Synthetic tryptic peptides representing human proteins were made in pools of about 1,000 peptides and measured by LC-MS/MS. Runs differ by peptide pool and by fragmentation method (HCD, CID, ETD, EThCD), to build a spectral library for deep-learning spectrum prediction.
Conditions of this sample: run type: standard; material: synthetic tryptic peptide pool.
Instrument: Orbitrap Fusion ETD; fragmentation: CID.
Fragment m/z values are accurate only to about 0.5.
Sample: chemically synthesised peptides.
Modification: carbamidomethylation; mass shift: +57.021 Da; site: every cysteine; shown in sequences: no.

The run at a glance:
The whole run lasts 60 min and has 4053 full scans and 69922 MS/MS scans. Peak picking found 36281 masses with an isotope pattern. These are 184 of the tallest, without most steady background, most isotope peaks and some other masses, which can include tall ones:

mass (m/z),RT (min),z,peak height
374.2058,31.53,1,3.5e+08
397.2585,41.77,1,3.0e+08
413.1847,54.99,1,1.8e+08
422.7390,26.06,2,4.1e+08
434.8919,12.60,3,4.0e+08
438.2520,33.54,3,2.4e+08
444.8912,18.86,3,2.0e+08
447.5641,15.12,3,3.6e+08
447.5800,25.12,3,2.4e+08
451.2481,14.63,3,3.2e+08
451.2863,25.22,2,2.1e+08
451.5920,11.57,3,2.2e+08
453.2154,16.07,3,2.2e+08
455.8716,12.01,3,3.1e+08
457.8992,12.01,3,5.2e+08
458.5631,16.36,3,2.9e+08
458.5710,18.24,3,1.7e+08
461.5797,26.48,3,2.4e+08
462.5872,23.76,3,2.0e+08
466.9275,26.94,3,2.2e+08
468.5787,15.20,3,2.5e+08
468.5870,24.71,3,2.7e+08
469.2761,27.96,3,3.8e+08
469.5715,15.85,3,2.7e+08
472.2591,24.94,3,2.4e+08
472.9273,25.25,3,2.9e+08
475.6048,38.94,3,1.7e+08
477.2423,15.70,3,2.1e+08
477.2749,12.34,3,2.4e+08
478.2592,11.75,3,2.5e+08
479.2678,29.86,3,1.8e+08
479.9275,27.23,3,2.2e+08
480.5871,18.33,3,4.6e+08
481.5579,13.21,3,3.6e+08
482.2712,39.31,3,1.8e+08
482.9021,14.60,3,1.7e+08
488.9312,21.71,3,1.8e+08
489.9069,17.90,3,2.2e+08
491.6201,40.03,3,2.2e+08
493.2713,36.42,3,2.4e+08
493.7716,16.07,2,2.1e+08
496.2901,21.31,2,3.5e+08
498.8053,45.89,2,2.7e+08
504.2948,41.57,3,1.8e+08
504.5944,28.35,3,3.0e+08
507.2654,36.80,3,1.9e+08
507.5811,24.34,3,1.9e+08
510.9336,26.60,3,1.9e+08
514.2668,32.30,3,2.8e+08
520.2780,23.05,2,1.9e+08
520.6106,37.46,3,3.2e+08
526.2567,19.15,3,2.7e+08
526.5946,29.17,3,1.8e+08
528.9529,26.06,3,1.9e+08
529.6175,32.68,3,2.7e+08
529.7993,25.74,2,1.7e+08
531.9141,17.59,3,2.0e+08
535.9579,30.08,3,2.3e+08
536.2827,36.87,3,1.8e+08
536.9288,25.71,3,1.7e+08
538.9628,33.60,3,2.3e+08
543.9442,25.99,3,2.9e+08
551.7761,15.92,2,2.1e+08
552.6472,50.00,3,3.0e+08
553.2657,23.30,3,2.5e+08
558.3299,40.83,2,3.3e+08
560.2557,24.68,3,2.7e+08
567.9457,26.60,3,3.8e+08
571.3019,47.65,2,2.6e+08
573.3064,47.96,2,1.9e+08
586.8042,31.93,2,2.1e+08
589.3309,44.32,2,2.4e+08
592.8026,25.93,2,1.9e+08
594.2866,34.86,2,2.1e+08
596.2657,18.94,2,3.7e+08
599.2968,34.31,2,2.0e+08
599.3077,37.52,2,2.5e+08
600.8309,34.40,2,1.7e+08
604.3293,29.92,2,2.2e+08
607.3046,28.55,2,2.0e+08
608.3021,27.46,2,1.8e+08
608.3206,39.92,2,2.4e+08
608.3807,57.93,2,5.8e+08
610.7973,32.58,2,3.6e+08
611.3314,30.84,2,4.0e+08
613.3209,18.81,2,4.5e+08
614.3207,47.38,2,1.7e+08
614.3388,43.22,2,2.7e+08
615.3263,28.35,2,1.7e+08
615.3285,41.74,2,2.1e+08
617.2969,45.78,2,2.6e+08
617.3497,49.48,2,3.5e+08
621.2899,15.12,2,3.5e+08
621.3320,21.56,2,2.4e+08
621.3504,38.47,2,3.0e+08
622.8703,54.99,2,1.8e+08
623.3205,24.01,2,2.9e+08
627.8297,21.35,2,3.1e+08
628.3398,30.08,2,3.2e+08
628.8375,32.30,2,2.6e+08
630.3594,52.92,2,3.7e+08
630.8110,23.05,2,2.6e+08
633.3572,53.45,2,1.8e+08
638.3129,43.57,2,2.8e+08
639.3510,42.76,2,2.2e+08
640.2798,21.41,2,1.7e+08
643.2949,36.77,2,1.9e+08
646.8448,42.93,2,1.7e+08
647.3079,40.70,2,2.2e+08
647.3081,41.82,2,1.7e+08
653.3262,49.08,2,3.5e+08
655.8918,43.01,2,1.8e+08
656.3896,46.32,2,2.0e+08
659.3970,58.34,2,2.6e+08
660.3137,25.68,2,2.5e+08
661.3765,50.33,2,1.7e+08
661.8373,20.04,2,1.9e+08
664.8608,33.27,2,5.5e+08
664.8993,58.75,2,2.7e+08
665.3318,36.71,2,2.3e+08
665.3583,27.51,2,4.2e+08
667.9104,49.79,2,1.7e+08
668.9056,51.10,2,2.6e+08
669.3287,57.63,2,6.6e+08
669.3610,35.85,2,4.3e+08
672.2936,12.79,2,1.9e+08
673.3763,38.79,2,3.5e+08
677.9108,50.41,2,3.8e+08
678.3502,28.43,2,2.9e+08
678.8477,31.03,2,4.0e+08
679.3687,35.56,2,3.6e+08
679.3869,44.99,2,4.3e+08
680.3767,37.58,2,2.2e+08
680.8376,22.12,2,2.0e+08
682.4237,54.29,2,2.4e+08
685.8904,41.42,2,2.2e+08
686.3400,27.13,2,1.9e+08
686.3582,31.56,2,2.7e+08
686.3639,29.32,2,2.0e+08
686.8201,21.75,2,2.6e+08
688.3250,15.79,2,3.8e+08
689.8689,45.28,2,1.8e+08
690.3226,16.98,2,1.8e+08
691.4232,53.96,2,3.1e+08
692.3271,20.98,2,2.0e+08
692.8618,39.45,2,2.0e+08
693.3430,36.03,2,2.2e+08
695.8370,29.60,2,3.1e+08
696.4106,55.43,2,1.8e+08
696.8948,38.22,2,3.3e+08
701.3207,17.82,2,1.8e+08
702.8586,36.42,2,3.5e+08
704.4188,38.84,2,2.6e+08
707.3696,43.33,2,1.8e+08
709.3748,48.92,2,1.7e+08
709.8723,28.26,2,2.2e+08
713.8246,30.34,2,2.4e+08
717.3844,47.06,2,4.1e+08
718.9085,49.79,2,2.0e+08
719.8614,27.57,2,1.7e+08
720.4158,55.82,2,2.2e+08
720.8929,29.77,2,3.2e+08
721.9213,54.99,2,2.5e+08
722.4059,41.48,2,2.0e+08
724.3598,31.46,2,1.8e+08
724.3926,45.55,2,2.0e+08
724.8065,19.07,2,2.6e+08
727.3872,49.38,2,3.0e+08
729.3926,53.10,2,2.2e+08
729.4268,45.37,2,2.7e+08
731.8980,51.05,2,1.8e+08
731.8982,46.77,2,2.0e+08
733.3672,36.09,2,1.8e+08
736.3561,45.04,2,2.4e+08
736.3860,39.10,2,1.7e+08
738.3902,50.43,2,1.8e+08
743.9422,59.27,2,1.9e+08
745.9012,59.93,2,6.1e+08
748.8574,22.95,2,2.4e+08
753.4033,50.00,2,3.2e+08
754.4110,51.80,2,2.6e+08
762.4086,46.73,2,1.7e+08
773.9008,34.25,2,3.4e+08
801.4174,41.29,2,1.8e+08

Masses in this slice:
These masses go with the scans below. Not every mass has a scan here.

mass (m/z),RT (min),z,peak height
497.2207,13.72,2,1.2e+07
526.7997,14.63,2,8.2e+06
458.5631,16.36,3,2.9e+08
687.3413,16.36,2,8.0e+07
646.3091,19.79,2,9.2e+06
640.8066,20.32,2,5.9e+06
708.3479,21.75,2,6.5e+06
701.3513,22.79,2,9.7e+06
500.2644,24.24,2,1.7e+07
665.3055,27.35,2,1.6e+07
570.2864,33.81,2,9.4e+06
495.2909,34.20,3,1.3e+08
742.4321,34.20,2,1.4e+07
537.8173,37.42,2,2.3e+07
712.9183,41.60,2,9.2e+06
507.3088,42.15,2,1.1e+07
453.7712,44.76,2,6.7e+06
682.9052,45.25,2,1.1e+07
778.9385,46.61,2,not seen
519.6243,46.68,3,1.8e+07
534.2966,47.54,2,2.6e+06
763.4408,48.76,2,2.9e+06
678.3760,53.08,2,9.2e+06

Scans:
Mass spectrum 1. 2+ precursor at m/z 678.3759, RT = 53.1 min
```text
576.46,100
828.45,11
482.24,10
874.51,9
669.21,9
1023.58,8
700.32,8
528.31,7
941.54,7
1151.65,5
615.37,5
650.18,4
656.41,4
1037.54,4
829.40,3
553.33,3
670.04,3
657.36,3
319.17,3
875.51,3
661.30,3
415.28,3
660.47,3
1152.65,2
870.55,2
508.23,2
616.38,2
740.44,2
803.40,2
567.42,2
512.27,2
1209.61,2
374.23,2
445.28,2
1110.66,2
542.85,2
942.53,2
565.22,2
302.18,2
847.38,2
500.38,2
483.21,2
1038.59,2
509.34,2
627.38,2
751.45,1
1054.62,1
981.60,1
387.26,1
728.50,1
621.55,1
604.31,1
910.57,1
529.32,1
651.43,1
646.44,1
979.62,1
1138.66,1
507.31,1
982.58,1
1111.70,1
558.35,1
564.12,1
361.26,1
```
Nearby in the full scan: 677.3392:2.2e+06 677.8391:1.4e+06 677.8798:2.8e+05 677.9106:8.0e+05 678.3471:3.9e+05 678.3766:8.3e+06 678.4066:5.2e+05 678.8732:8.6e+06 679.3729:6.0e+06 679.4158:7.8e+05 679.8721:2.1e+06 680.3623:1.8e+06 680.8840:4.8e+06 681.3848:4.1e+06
Peaks accounted for: 319.17: y3 +TAK, 482.24: y4 +Y, 553.33: y5 +A, 700.32: y6 +F, 828.45: y7 +Q, 941.54: y8 +L, 1151.65: y10 +PL, 576.46: y10++, 415.28: b4, 528.31: b5 +L, 656.41: b6 +Q, 803.40: b7 +F, 874.51: b8 +A, 567.42: y10-H2O++, 669.21: precursor-H2O++, 483.21: y4 isotope, 529.32: b5 isotope, 829.40: y7 isotope, 875.51: b8 isotope, 942.53: y8 isotope, 1152.65: y10 isotope
Sequence: FGPLLQFAYTAK
Estimated confidence: secure
Other contenders: none

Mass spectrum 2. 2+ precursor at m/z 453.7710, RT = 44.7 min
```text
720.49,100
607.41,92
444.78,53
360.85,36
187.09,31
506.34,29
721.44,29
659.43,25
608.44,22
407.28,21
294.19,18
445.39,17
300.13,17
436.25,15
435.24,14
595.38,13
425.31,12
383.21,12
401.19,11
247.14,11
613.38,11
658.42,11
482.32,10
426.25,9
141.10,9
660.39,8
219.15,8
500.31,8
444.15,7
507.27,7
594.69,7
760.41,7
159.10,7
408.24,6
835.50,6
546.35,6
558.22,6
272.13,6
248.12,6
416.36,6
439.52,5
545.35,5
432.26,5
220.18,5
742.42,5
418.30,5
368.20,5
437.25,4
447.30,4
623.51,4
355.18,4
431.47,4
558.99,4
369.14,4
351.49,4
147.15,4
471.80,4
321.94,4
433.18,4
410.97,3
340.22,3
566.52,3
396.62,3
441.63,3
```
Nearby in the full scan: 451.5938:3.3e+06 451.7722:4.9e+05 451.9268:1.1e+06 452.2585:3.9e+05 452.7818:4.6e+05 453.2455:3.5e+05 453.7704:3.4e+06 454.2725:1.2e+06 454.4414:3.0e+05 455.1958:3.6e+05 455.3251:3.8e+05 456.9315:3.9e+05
Peaks accounted for: 147.15: y1 +K, 294.19: y2 +F, 407.28: y3 +L, 506.34: y4 +V, 607.41: y5 +T, 720.49: y6 +I, 360.85: y6++, 835.50: y7 +D, 418.30: y7++, 187.09: b2 +AD, 300.13: b3 +I, 401.19: b4 +T, 500.31: b5 +V, 613.38: b6 +L, 760.41: b7 +F, 383.21: b4-H2O, 482.32: b5-H2O, 595.38: b6-H2O, 742.42: b7-H2O, 159.10: a2, 272.13: a3, 444.78: precursor-H2O++, 408.24: y3 isotope, 507.27: y4 isotope, 608.44: y5 isotope, 721.44: y6 isotope
Sequence: ADITVLFK
Estimated confidence: secure
Other contenders: none

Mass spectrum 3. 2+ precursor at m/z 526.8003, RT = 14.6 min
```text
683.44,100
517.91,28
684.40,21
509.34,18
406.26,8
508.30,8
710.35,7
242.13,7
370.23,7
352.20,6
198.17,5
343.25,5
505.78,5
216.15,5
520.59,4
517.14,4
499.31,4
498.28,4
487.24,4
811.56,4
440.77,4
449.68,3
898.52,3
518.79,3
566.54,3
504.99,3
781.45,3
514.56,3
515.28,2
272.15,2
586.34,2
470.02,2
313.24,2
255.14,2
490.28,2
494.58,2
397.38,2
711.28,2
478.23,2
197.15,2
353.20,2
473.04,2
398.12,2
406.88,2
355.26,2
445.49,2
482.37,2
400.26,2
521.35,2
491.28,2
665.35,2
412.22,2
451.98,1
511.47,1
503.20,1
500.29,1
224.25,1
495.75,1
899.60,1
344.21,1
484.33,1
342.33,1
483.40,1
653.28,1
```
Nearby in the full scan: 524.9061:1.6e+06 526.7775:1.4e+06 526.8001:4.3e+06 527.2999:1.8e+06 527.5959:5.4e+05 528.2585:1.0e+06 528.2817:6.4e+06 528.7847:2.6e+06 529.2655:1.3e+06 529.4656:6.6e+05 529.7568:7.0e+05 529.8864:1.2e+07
Peaks accounted for: 272.15: y2 +PR, 487.24: y4 +SQ, 586.34: y5 +V, 683.44: y6 +P, 811.56: y7 +K, 406.26: y7++, 898.52: y8 +S, 498.28: y9++ +P, 242.13: b3 +GPS, 370.23: b4 +K, 781.45: b8, 255.14: y2-NH3, 352.20: b4-H2O, 517.91: precursor-H2O++, 684.40: y6 isotope, 899.60: y8 isotope
Sequence: GPSKPVSQPR
Estimated confidence: secure
Other contenders: none

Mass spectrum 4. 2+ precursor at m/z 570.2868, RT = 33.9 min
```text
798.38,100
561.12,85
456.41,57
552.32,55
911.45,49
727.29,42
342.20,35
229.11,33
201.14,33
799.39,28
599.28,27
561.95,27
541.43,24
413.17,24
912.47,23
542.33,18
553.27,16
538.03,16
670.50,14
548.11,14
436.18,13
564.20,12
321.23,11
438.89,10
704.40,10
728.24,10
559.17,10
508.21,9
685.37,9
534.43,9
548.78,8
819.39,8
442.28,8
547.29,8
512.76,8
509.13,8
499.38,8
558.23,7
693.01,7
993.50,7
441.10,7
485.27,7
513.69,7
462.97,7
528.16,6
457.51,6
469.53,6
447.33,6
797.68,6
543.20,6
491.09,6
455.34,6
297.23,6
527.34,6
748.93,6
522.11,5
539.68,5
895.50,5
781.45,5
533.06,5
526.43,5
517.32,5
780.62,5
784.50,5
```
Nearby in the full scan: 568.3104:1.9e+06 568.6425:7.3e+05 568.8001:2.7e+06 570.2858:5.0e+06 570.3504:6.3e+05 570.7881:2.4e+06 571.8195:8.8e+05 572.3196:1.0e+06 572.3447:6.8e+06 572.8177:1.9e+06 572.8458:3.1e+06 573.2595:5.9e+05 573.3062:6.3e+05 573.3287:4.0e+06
Peaks accounted for: 321.23: y3 +SSK, 436.18: y4 +D, 599.28: y5 +Y, 727.29: y6 +Q, 798.38: y7 +A, 911.45: y8 +L, 456.41: y8++, 512.76: y9++ +L, 229.11: b2 +DL, 342.20: b3 +L, 413.17: b4 +A, 541.43: b5 +Q, 704.40: b6 +Y, 819.39: b7 +D, 993.50: b9 +SS, 201.14: a2, 561.12: precursor-H2O++, 728.24: y6 isotope, 799.39: y7 isotope, 912.47: y8 isotope
Sequence: DLLAQYDSSK
Estimated confidence: secure
Other contenders: none

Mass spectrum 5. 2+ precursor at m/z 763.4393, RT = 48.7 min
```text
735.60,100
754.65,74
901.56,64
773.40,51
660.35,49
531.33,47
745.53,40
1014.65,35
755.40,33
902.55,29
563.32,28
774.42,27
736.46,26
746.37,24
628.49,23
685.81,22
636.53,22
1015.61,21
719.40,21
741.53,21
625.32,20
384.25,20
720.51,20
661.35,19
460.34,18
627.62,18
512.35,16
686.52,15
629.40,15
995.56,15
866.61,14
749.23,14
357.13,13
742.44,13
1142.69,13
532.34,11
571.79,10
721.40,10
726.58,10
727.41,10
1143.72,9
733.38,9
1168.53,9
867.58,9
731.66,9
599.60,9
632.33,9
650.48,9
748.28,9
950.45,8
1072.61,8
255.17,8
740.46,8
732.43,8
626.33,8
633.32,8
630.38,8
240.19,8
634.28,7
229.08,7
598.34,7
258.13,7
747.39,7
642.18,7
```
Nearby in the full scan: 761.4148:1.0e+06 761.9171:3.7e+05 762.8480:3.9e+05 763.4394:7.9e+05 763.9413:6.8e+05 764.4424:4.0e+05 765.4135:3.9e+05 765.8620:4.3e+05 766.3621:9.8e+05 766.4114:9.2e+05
Peaks accounted for: 460.34: y4, 531.33: y5 +A, 660.35: y6 +E, 773.40: y7 +L, 901.56: y8 +K, 1014.65: y9 +L, 1142.69: y10 +Q, 636.53: y11++ +E, 255.17: b2 +[Acetyl]-LV, 384.25: b3 +E, 512.35: b4 +Q, 625.32: b5 +L, 866.61: b7 +KL, 995.56: b8 +E, 754.65: precursor-H2O++, 532.34: y5 isotope, 626.33: b5 isotope, 661.35: y6 isotope, 774.42: y7 isotope, 867.58: b7 isotope, 902.55: y8 isotope, 1015.61: y9 isotope, 1143.72: y10 isotope
Sequence: [Acetyl]-LVEQLKLEAGVER
Estimated confidence: probable
Other contenders: none

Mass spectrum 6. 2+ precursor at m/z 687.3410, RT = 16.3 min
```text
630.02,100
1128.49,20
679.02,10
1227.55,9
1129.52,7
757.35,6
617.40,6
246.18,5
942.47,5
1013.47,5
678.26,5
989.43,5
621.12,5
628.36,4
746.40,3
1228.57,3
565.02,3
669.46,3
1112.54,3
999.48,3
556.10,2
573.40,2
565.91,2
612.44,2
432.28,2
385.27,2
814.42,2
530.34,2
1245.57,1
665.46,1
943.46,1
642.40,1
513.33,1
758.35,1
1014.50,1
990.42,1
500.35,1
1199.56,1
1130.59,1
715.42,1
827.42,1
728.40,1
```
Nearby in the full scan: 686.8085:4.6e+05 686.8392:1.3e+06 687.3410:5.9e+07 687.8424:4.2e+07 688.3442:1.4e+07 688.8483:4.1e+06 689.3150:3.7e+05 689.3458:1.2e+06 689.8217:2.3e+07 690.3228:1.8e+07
Peaks accounted for: 246.18: y2 +VK, 432.28: y4 +GE, 617.40: y6 +GQ, 746.40: y7 +E, 989.43: y10 +GGE, 573.40: y11++ +R, 630.02: y12++ +L, 385.27: b3 +DLR, 628.36: b6 +GGE, 757.35: b7 +E, 814.42: b8 +G, 942.47: b9 +Q, 999.48: b10 +G, 1128.49: b11 +E, 1227.55: b12 +V, 728.40: y7-H2O, 678.26: precursor-H2O++, 758.35: b7 isotope, 943.46: b9 isotope, 990.42: y10 isotope, 1129.52: b11 isotope, 1228.57: b12 isotope
Sequence: DLRGGEEGQGEVK
Estimated confidence: secure
Other contenders: none

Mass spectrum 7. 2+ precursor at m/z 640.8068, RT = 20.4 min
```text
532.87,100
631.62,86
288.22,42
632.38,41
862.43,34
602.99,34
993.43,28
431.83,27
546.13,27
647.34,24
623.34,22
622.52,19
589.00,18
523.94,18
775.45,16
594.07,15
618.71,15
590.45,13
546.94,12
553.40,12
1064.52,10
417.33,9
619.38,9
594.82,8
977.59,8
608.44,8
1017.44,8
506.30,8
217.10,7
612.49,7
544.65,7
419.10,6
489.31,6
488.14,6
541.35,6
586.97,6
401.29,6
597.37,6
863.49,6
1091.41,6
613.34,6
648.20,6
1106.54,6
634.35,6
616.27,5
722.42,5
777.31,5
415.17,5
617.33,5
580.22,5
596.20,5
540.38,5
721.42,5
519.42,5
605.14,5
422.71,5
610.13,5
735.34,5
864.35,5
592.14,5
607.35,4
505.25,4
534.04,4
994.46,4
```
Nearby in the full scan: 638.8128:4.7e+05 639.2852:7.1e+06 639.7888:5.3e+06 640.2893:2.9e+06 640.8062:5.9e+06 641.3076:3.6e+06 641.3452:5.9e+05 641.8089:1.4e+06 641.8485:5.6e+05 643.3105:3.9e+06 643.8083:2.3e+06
Peaks accounted for: 288.22: y2 +LR, 417.33: y3 +E, 546.13: y4 +E, 647.34: y5 +T, 775.45: y6 +K, 862.43: y7 +S, 431.83: y7++, 977.59: y8 +D, 1064.52: y9 +S, 532.87: y9++, 590.45: y10++ +D, 217.10: b2 +TD, 419.10: b4 +SD, 506.30: b5 +S, 634.35: b6 +K, 735.34: b7 +T, 864.35: b8 +E, 993.43: b9 +E, 1106.54: b10 +L, 523.94: y9-H2O++, 401.29: b4-H2O, 488.14: b5-H2O, 616.27: b6-H2O, 631.62: precursor-H2O++, 546.94: y4 isotope, 648.20: y5 isotope, 863.49: y7 isotope, 994.46: b9 isotope
Sequence: TDSDSKTEELR
Estimated confidence: secure
Other contenders: none

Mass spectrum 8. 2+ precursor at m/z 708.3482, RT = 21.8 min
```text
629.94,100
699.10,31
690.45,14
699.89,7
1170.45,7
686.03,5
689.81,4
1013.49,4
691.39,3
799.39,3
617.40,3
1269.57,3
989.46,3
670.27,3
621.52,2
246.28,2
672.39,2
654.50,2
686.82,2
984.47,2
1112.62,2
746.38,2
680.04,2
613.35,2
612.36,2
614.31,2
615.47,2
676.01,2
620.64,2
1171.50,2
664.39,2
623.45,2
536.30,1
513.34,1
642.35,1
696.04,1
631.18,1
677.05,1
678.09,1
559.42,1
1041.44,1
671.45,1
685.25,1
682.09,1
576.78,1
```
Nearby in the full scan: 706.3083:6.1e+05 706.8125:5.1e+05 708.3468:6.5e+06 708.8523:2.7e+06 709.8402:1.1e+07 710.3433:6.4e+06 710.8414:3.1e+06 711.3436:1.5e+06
Compared with scan 6, the neutral mass is about 42.01 Da heavier. Shared peaks include that scan's y2, y6, y10 and y12++. Moved by the same mass: scan 6's b6 to 670.27, b7 to 799.39, b9 to 984.47, b10 to 1041.44, b11 to 1170.45.
Peaks accounted for: 246.28: y2 +VK, 617.40: y6, 989.46: y10, 629.94: y12++ +LR, 670.27: b6, 799.39: b7 +E, 984.47: b9 +GQ, 1041.44: b10 +G, 1170.45: b11 +E, 1269.57: b12 +V, 1013.49: a10, 699.10: precursor-H2O++, 671.45: b6 isotope, 1171.50: b11 isotope
Sequence: [Acetyl]-DLRGGEEGQGEVK
Estimated confidence: favoured
Other contenders: none

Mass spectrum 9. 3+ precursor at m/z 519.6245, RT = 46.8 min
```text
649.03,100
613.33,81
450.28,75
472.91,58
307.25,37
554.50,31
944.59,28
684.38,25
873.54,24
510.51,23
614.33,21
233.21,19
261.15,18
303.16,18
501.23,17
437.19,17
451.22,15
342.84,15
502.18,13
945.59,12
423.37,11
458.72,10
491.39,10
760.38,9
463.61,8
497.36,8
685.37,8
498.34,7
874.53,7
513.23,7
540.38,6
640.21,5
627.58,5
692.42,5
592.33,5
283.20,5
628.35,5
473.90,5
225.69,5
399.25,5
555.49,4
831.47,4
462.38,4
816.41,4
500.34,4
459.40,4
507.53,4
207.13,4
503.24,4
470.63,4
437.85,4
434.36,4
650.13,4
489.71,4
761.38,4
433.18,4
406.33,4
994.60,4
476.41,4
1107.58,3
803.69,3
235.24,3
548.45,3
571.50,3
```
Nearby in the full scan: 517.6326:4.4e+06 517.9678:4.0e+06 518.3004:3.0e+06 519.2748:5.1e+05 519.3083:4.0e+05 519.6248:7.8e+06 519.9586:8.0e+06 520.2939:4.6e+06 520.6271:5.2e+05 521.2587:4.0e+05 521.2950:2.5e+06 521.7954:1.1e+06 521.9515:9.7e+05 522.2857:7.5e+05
Peaks accounted for: 303.16: y2 +QR, 450.28: y3 +F, 225.69: y3++, 613.33: y4 +Y, 307.25: y4++, 684.38: y5 +A, 342.84: y5++, 399.25: y6++ +L, 592.33: y9++ +KEE, 649.03: y10++ +L, 261.15: b2 +FL, 760.38: b6, 873.54: b7 +L, 437.19: b7++, 944.59: b8 +A, 472.91: b8++, 1107.58: b9 +Y, 554.50: b9++, 233.21: a2, 463.61: y7++ or b8-H2O++, 451.22: y3 isotope, 685.37: y5 isotope, 761.38: b6 isotope, 874.53: b7 isotope, 945.59: b8 isotope
Sequence: FLLKEELAYFQR
Estimated confidence: secure
Other contenders: none

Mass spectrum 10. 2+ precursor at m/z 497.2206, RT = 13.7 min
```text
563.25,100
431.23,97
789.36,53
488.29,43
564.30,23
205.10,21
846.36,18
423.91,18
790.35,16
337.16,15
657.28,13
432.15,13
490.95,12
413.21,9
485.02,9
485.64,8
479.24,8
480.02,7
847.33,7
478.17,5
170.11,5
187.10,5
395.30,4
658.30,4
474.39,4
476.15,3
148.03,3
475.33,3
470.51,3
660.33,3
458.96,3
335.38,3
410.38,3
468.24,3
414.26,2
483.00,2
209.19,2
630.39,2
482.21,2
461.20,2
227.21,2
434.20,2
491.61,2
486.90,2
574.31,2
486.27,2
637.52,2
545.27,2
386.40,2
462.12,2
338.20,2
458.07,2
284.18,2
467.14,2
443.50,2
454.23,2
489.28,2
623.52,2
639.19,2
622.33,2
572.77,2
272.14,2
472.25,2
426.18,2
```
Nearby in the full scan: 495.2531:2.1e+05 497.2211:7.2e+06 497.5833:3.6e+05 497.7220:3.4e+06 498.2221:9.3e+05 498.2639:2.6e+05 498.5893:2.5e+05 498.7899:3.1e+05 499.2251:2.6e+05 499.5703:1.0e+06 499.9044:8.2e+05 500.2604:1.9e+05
Peaks accounted for: 148.03: y1 +E, 205.10: y2 +G, 431.23: y4 +PE, 657.28: y6 +PE, 209.19: b2 +AH, 337.16: b4 +GA, 434.20: b5 +P, 563.25: b6 +E, 660.33: b7 +P, 789.36: b8 +E, 846.36: b9 +G, 423.91: b9++, 187.10: y2-H2O, 413.21: y4-H2O, 488.29: precursor-H2O++, 414.26: y4-H2O isotope, 432.15: y4 isotope, 564.30: b6 isotope, 658.30: y6 isotope, 790.35: b8 isotope, 847.33: b9 isotope
Sequence: AHGAPEPEGE
Estimated confidence: secure
Other contenders: none

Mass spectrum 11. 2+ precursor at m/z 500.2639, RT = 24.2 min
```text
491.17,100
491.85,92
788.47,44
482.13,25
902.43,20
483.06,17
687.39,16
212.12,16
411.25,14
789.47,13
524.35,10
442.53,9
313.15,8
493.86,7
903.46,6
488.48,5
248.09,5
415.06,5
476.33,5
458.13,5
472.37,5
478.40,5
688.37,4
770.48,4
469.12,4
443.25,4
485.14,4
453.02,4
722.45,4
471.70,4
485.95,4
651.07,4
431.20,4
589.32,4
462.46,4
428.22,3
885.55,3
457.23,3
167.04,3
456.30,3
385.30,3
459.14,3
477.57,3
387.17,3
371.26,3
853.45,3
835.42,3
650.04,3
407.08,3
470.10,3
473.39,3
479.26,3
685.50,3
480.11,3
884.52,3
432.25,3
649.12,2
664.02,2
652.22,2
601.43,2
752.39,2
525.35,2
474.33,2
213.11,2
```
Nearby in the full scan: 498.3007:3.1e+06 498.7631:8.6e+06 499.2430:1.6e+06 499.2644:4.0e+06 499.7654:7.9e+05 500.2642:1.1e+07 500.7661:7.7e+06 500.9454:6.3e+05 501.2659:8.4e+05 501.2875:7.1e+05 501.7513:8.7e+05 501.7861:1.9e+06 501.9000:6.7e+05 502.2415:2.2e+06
Peaks accounted for: 248.09: y2 +TK, 411.25: y3 +Y, 524.35: y4 +I, 687.39: y5 +Y, 788.47: y6 +T, 902.43: y7 +N, 212.12: b2 +PN, 313.15: b3 +T, 476.33: b4 +Y, 589.32: b5 +I, 752.39: b6 +Y, 853.45: b7 +T, 770.48: y6-H2O, 884.52: y7-H2O, 458.13: b4-H2O, 835.42: b7-H2O, 491.17: precursor-H2O++, 525.35: y4 isotope, 688.37: y5 isotope, 789.47: y6 isotope, 903.46: y7 isotope
Sequence: PNTYIYTK
Estimated confidence: secure
Other contenders: none

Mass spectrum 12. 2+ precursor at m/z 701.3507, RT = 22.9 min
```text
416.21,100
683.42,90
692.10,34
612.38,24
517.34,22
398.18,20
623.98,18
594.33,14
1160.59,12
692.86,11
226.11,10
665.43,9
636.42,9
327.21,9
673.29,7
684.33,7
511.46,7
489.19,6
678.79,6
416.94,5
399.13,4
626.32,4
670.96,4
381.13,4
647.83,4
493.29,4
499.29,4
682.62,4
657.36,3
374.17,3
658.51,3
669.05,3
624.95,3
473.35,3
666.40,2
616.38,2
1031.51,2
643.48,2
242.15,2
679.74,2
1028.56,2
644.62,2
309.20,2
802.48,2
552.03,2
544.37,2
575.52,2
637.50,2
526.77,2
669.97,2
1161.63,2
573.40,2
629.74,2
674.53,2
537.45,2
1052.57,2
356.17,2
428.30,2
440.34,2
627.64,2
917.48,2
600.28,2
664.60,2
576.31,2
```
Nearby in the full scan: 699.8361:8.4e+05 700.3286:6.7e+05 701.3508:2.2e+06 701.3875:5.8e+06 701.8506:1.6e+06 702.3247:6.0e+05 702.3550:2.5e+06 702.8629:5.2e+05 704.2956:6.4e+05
Peaks accounted for: 374.17: y3 +QVK, 473.35: y4 +V, 544.37: y5 +A, 673.29: y6 +E, 802.48: y7 +E, 1031.51: y9 +ND, 1160.59: y10 +E, 242.15: b2 +IQ, 1028.56: b9, 692.10: precursor-H2O++, 1161.63: y10 isotope
Sequence: IQENDEEAVQVK
Estimated confidence: probable
Other contenders: none

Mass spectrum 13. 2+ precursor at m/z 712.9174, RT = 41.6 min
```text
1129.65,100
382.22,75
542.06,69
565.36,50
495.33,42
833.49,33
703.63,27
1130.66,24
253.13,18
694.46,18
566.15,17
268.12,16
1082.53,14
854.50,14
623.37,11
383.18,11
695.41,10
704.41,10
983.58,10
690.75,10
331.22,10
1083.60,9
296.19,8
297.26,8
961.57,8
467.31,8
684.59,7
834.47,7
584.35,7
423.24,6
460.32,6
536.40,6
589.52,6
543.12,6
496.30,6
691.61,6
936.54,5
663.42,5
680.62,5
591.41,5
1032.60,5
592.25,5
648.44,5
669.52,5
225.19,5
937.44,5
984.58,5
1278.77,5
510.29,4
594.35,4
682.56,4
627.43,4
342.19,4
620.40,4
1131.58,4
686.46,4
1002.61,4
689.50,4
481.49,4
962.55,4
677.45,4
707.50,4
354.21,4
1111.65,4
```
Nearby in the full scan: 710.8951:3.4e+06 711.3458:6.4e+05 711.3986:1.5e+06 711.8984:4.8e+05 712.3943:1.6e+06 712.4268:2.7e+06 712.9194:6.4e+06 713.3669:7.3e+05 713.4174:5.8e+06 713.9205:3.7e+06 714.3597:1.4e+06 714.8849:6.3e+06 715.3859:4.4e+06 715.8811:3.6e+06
Peaks accounted for: 423.24: y3 +FEK, 536.40: y4 +L, 833.49: y7 +PTV, 961.57: y8 +K, 481.49: y8++, 1032.60: y9 +A, 1129.65: y10 +P, 565.36: y10++, 663.42: y12++ +PV, 296.19: b3 +[Acetyl]-GPV, 689.50: b7, 1002.61: b10 +TVL, 1278.77: b12 +FE, 1111.65: y10-H2O, 268.12: a3, 703.63: precursor-H2O++, 834.47: y7 isotope, 962.55: y8 isotope, 1130.66: y10 isotope
Sequence: [Acetyl]-GPVPAKPTVLFEK
Estimated confidence: favoured
Other contenders: none

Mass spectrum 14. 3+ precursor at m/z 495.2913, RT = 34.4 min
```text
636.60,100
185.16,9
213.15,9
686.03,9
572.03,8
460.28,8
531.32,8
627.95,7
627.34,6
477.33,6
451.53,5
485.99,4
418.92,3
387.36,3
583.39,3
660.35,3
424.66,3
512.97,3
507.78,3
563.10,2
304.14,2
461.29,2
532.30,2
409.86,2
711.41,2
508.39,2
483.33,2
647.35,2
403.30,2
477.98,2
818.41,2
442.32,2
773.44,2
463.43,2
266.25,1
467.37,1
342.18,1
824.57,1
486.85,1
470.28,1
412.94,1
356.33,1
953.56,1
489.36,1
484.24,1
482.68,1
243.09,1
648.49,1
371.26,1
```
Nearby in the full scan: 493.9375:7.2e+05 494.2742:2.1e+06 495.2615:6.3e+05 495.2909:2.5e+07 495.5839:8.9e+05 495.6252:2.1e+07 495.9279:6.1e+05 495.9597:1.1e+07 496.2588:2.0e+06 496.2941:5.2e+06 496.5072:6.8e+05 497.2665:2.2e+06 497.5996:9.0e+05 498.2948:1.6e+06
Compared with scan 5, the neutral mass is about 42.01 Da lighter. The peaks in common include scan 5's y4, y5, y6, y7 and y11++. Moved by the same mass: that scan's b2 to 213.15, b5 to 583.39, b7 to 824.57, b8 to 953.56.
Peaks accounted for: 304.14: y2 +ER, 460.28: y4 +GV, 531.32: y5 +A, 660.35: y6 +E, 773.44: y7 +L, 387.36: y7++, 507.78: y9++ +LK, 572.03: y10++ +Q, 636.60: y11++ +E, 424.66: y11+++, 686.03: y12++ +V, 213.15: b2 +LV, 583.39: b5 +EQL, 711.41: b6 +K, 824.57: b7 +L, 953.56: b8 +E, 477.33: b8++, 512.97: b9++ +A, 627.34: y11-H2O++, 185.16: a2, 461.29: y4 isotope
Sequence: LVEQLKLEAGVER
Estimated confidence: secure
Other contenders: none

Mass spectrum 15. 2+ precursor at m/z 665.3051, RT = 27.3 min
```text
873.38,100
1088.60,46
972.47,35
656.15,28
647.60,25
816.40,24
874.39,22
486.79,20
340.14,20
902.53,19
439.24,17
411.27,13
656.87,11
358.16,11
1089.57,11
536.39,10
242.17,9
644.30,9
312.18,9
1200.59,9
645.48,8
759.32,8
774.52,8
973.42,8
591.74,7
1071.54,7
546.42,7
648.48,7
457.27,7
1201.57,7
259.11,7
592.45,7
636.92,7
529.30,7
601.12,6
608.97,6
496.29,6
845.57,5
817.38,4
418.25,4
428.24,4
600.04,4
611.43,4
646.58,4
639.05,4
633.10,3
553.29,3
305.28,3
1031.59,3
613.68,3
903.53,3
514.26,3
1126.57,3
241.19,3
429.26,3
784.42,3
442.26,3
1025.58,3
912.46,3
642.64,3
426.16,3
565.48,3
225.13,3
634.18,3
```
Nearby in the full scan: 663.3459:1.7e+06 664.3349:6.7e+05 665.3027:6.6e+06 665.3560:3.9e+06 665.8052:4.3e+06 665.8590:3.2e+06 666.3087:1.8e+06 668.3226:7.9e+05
Peaks accounted for: 442.26: y4, 529.30: y5 +S, 644.30: y6 +D, 759.32: y7 +D, 816.40: y8 +G, 873.38: y9 +G, 972.47: y10 +V, 486.79: y10++, 1071.54: y11 +V, 536.39: y11++, 1200.59: y12 +E, 259.11: b2 +EE, 358.16: b3 +V, 457.27: b4 +V, 514.26: b5 +G, 241.19: b2-H2O, 340.14: b3-H2O, 439.24: b4-H2O, 496.29: b5-H2O, 553.29: b6-H2O, 656.15: precursor-H2O++, 817.38: y8 isotope, 874.39: y9 isotope, 973.42: y10 isotope, 1201.57: y12 isotope
Sequence: EEVVGGDDSD[Dehydrated]GLR
Estimated confidence: favoured
Other contenders: EEVVGGDDS[Dehydrated]DGLR [outside chance]
Positional isomers that this scan does not fully resolve.

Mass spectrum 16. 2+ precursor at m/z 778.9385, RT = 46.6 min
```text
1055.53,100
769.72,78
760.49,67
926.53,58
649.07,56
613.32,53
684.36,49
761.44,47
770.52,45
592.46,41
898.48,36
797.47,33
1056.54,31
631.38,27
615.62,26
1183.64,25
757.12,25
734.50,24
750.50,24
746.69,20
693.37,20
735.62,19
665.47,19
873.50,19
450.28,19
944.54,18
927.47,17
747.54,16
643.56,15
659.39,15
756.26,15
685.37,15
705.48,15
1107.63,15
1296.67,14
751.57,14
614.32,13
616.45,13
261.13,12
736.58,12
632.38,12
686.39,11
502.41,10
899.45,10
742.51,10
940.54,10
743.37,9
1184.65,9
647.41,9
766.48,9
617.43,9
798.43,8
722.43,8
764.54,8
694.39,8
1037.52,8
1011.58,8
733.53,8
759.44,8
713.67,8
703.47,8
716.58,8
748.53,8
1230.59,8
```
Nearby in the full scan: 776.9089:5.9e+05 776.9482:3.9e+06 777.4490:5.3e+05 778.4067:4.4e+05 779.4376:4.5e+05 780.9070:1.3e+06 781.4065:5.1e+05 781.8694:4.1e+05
The same neutral mass as scan 9, in a different charge state and at about the same time. Shared peaks include scan 9's b7, b8, b9, y3, y4, y5, y9++ and y10++.
Peaks accounted for: 450.28: y3 +FQR, 613.32: y4 +Y, 684.36: y5 +A, 797.47: y6 +L, 926.53: y7 +E, 1055.53: y8 +E, 1183.64: y9 +K, 592.46: y9++, 1296.67: y10 +L, 649.07: y10++, 705.48: y11++ +L, 261.13: b2 +FL, 502.41: b4 +LK, 631.38: b5 +E, 760.49: b6 +E, 873.50: b7 +L, 944.54: b8 +A, 1107.63: b9 +Y, 1037.52: y8-H2O, 742.51: b6-H2O, 769.72: precursor-H2O++, 632.38: b5 isotope, 685.37: y5 isotope, 798.43: y6 isotope, 927.47: y7 isotope, 1056.54: y8 isotope, 1184.65: y9 isotope
Sequence: FLLKEELAYFQR
Estimated confidence: probable
Other contenders: none

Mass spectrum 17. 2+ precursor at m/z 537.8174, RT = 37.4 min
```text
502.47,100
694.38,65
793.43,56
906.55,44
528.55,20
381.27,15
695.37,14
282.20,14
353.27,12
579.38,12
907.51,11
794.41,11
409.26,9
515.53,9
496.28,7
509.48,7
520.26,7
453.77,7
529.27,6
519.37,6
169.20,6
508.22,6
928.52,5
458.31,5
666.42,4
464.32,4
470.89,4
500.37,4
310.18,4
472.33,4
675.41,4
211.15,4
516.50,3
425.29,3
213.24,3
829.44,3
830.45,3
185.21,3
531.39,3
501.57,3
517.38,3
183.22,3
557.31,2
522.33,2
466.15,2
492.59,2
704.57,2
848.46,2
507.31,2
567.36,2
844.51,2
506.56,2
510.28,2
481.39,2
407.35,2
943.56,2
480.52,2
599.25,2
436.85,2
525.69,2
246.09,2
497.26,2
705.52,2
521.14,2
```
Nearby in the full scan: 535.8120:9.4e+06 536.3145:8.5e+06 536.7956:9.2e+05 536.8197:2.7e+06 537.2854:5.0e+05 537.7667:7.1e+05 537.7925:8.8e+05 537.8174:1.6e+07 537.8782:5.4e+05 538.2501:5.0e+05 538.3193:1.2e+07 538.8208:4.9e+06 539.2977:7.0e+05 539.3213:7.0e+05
Peaks accounted for: 409.26: y3 +YVK, 579.38: y5 +AV, 694.38: y6 +D, 793.43: y7 +V, 906.55: y8 +L, 502.47: y9++ +P, 169.20: b2 +AP, 282.20: b3 +L, 381.27: b4 +V, 496.28: b5 +D, 567.36: b6 +A, 666.42: b7 +V, 829.44: b8 +Y, 928.52: b9 +V, 353.27: a4, 528.55: precursor-H2O++, 497.26: b5 isotope, 695.37: y6 isotope, 794.41: y7 isotope, 907.51: y8 isotope
Sequence: APLVDAVYVK
Estimated confidence: secure
Other contenders: none

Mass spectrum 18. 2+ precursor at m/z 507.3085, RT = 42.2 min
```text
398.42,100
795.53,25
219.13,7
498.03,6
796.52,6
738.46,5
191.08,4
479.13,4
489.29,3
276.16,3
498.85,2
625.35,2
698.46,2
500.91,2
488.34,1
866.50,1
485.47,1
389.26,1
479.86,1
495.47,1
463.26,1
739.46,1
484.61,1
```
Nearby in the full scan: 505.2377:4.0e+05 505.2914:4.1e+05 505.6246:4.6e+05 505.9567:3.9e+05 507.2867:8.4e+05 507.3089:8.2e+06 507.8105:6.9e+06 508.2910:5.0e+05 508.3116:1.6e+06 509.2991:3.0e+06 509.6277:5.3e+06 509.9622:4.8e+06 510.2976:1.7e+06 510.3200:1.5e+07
Peaks accounted for: 276.16: y2 +KE, 389.26: y3 +I, 795.53: y7, 398.42: y7++, 219.13: b2 +FA, 625.35: b6, 738.46: b7 +I, 191.08: a2, 739.46: b7 isotope, 796.52: y7 isotope
Sequence: FAPPLVIKE
Estimated confidence: secure
Other contenders: none

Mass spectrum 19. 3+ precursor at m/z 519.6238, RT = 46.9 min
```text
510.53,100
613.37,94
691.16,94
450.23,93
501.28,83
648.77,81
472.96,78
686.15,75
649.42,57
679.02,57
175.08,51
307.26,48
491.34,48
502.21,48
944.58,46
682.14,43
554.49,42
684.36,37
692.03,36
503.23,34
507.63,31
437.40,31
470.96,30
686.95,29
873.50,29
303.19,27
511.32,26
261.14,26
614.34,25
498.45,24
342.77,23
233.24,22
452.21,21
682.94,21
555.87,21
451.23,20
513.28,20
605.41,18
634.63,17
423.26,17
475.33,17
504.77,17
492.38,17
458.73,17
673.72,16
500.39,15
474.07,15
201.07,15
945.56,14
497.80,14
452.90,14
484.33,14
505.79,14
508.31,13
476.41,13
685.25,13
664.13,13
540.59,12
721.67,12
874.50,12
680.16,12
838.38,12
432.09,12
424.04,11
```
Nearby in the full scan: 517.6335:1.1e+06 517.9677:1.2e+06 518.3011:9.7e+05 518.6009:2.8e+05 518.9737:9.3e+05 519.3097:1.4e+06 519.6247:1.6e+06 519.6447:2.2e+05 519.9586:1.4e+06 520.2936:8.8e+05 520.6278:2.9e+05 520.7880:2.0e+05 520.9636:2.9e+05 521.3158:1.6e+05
Same precursor as scan 9 and at about the same time. Shared peaks include scan 9's b8++, b9++, y2, y3, y4, y5, y5++ and y10++.
Peaks accounted for: 175.08: y1 +R, 303.19: y2 +Q, 450.23: y3 +F, 613.37: y4 +Y, 684.36: y5 +A, 342.77: y5++, 648.77: y10++, 261.14: b2 +FL, 873.50: b7, 437.40: b7++, 944.58: b8 +A, 472.96: b8++, 554.49: b9++ +Y, 484.33: b4-H2O, 233.24: a2, 451.23: y3 isotope, 685.25: y5 isotope, 874.50: b7 isotope, 945.56: b8 isotope
Sequence: FLLKEELAYFQR
Estimated confidence: secure
Other contenders: none

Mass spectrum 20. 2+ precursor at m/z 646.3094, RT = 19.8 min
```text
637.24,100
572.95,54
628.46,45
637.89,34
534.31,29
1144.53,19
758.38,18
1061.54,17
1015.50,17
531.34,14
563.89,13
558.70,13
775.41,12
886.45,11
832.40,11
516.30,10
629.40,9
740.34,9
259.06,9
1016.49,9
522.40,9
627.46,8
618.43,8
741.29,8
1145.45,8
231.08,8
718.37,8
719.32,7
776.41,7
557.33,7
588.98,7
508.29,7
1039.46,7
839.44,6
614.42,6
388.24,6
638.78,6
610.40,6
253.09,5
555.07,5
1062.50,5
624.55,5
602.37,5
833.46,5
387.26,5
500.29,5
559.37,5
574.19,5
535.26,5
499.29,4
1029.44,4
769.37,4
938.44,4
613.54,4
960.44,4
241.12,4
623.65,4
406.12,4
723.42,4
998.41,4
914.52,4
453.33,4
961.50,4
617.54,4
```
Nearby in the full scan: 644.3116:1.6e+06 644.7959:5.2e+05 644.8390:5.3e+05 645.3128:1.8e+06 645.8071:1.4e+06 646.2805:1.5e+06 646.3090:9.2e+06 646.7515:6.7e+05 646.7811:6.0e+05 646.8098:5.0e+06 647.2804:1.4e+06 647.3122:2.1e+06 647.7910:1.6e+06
Peaks accounted for: 406.12: y3 +EEE, 534.31: y4 +K, 718.37: y6 +AL, 832.40: y7 +N, 960.44: y8 +Q, 1061.54: y9 +T, 531.34: y9++, 231.08: b2 +TE, 574.19: b5 +TQN, 758.38: b7 +AL, 886.45: b8 +K, 1015.50: b9 +E, 1144.53: b10 +E, 572.95: b10++, 259.06: y2-H2O, 516.30: y4-H2O, 522.40: y9-H2O++, 740.34: b7-H2O, 998.41: b9-NH3, 637.24: precursor-H2O++, 535.26: y4 isotope, 833.46: y7 isotope, 1016.49: b9 isotope, 1062.50: y9 isotope, 1145.45: b10 isotope
Sequence: TETQNALKEEE
Estimated confidence: secure
Other contenders: none

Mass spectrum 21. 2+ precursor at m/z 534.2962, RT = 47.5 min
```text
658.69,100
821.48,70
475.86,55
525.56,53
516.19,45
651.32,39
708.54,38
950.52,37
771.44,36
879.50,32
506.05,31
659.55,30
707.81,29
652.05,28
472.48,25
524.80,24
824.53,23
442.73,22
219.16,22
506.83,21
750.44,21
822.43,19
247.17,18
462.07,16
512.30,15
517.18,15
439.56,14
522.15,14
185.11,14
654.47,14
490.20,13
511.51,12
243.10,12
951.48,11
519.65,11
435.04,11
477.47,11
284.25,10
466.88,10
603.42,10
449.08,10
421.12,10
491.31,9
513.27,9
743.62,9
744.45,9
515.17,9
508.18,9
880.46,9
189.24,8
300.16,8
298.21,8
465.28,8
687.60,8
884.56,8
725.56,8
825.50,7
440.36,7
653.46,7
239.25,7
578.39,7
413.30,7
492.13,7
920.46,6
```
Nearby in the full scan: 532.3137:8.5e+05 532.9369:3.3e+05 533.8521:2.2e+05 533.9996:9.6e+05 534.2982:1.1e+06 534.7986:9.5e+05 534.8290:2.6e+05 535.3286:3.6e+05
Peaks accounted for: 189.24: y2 +AV, 465.28: y4 +FE, 578.39: y5 +L, 821.48: y7 +DK, 920.46: y8 +V, 247.17: b2 +FV, 490.20: b4 +DK, 603.42: b5 +L, 750.44: b6 +F, 879.50: b7 +E, 950.52: b8 +A, 475.86: b8++, 300.16: y3-H2O, 219.16: a2, 525.56: precursor-H2O++, 822.43: y7 isotope, 880.46: b7 isotope, 951.48: b8 isotope
Sequence: FVDKLFEAV
Estimated confidence: secure
Other contenders: none

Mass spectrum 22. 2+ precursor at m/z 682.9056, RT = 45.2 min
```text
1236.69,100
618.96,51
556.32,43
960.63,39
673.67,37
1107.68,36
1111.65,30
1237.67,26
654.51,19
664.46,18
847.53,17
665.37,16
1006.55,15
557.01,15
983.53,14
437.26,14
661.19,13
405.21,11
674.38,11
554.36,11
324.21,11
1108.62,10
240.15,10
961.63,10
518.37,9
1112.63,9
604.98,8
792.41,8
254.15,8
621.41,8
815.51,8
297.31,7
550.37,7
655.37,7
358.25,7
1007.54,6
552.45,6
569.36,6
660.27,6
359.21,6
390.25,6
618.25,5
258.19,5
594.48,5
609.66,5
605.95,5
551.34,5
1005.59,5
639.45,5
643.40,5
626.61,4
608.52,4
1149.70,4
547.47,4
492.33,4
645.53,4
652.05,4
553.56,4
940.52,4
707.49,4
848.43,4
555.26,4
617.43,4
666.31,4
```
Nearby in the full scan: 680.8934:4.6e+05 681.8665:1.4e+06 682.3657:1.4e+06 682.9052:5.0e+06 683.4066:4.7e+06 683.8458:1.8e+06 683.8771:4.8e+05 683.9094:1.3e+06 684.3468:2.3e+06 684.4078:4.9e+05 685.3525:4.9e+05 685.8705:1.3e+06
Peaks accounted for: no assignments
Sequence: unidentified

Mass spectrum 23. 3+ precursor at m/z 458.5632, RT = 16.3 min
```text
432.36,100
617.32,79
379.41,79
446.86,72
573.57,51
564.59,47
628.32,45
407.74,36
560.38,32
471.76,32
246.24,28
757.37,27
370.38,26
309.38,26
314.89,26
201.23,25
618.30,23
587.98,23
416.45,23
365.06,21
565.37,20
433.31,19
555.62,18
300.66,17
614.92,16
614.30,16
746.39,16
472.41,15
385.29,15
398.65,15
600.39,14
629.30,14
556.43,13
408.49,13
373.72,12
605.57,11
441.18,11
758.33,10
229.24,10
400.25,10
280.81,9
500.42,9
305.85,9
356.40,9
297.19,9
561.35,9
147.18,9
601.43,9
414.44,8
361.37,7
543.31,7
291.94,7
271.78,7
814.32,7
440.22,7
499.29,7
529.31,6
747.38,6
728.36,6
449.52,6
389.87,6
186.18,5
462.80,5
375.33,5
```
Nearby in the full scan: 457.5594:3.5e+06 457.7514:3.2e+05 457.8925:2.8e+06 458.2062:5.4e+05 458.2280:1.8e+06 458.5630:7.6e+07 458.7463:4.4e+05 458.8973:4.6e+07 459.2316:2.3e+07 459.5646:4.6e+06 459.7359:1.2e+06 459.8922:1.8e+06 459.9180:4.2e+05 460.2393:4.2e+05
Same neutral mass as scan 6, in a different charge state and at about the same time. The peaks in common include that scan's b6, b7, b8, y2, y4, y6, y7 and y11++.
Peaks accounted for: 147.18: y1 +K, 246.24: y2 +V, 375.33: y3 +E, 432.36: y4 +G, 560.38: y5 +Q, 280.81: y5++, 617.32: y6 +G, 309.38: y6++, 746.39: y7 +E, 373.72: y7++, 573.57: y11++, 385.29: b3 +DLR, 499.29: b5 +GG, 628.32: b6 +E, 314.89: b6++, 757.37: b7 +E, 379.41: b7++, 814.32: b8 +G, 407.74: b8++, 471.76: b9++ +Q, 500.42: b10++ +G, 614.30: b12++ +EV, 543.31: y5-NH3, 728.36: y7-H2O, 305.85: b6-H2O++, 370.38: b7-H2O++, 462.80: b9-H2O++, 201.23: a2, 229.24: b2 or y2-NH3, 564.59: b11++ or y11-H2O++, 433.31: y4 isotope, 561.35: y5 isotope, 618.30: y6 isotope, 629.30: b6 isotope, 747.38: y7 isotope, 758.33: b7 isotope
Sequence: DLRGGEEGQGEVK
Estimated confidence: secure
Other contenders: none

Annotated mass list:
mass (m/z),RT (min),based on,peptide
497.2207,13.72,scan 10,AHGAPEPEGE
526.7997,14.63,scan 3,GPSKPVSQPR
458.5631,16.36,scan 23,DLRGGEEGQGEVK
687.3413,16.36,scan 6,DLRGGEEGQGEVK
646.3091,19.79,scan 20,TETQNALKEEE
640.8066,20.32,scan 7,TDSDSKTEELR
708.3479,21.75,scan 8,[Acetyl]-DLRGGEEGQGEVK (uncertain)
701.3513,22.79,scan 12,IQENDEEAVQVK
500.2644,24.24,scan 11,PNTYIYTK
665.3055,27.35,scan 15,EEVVGGDDSD[Dehydrated]GLR (site uncertain)
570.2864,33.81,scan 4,DLLAQYDSSK
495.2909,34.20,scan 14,LVEQLKLEAGVER
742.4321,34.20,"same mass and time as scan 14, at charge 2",LVEQLKLEAGVER
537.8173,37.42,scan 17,APLVDAVYVK
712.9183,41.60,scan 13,[Acetyl]-GPVPAKPTVLFEK (uncertain)
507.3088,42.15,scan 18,FAPPLVIKE
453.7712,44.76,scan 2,ADITVLFK
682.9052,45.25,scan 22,unknown
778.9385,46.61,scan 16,FLLKEELAYFQR
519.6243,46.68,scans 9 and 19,FLLKEELAYFQR
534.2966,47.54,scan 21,FVDKLFEAV
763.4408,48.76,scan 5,[Acetyl]-LVEQLKLEAGVER
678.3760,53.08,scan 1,FGPLLQFAYTAK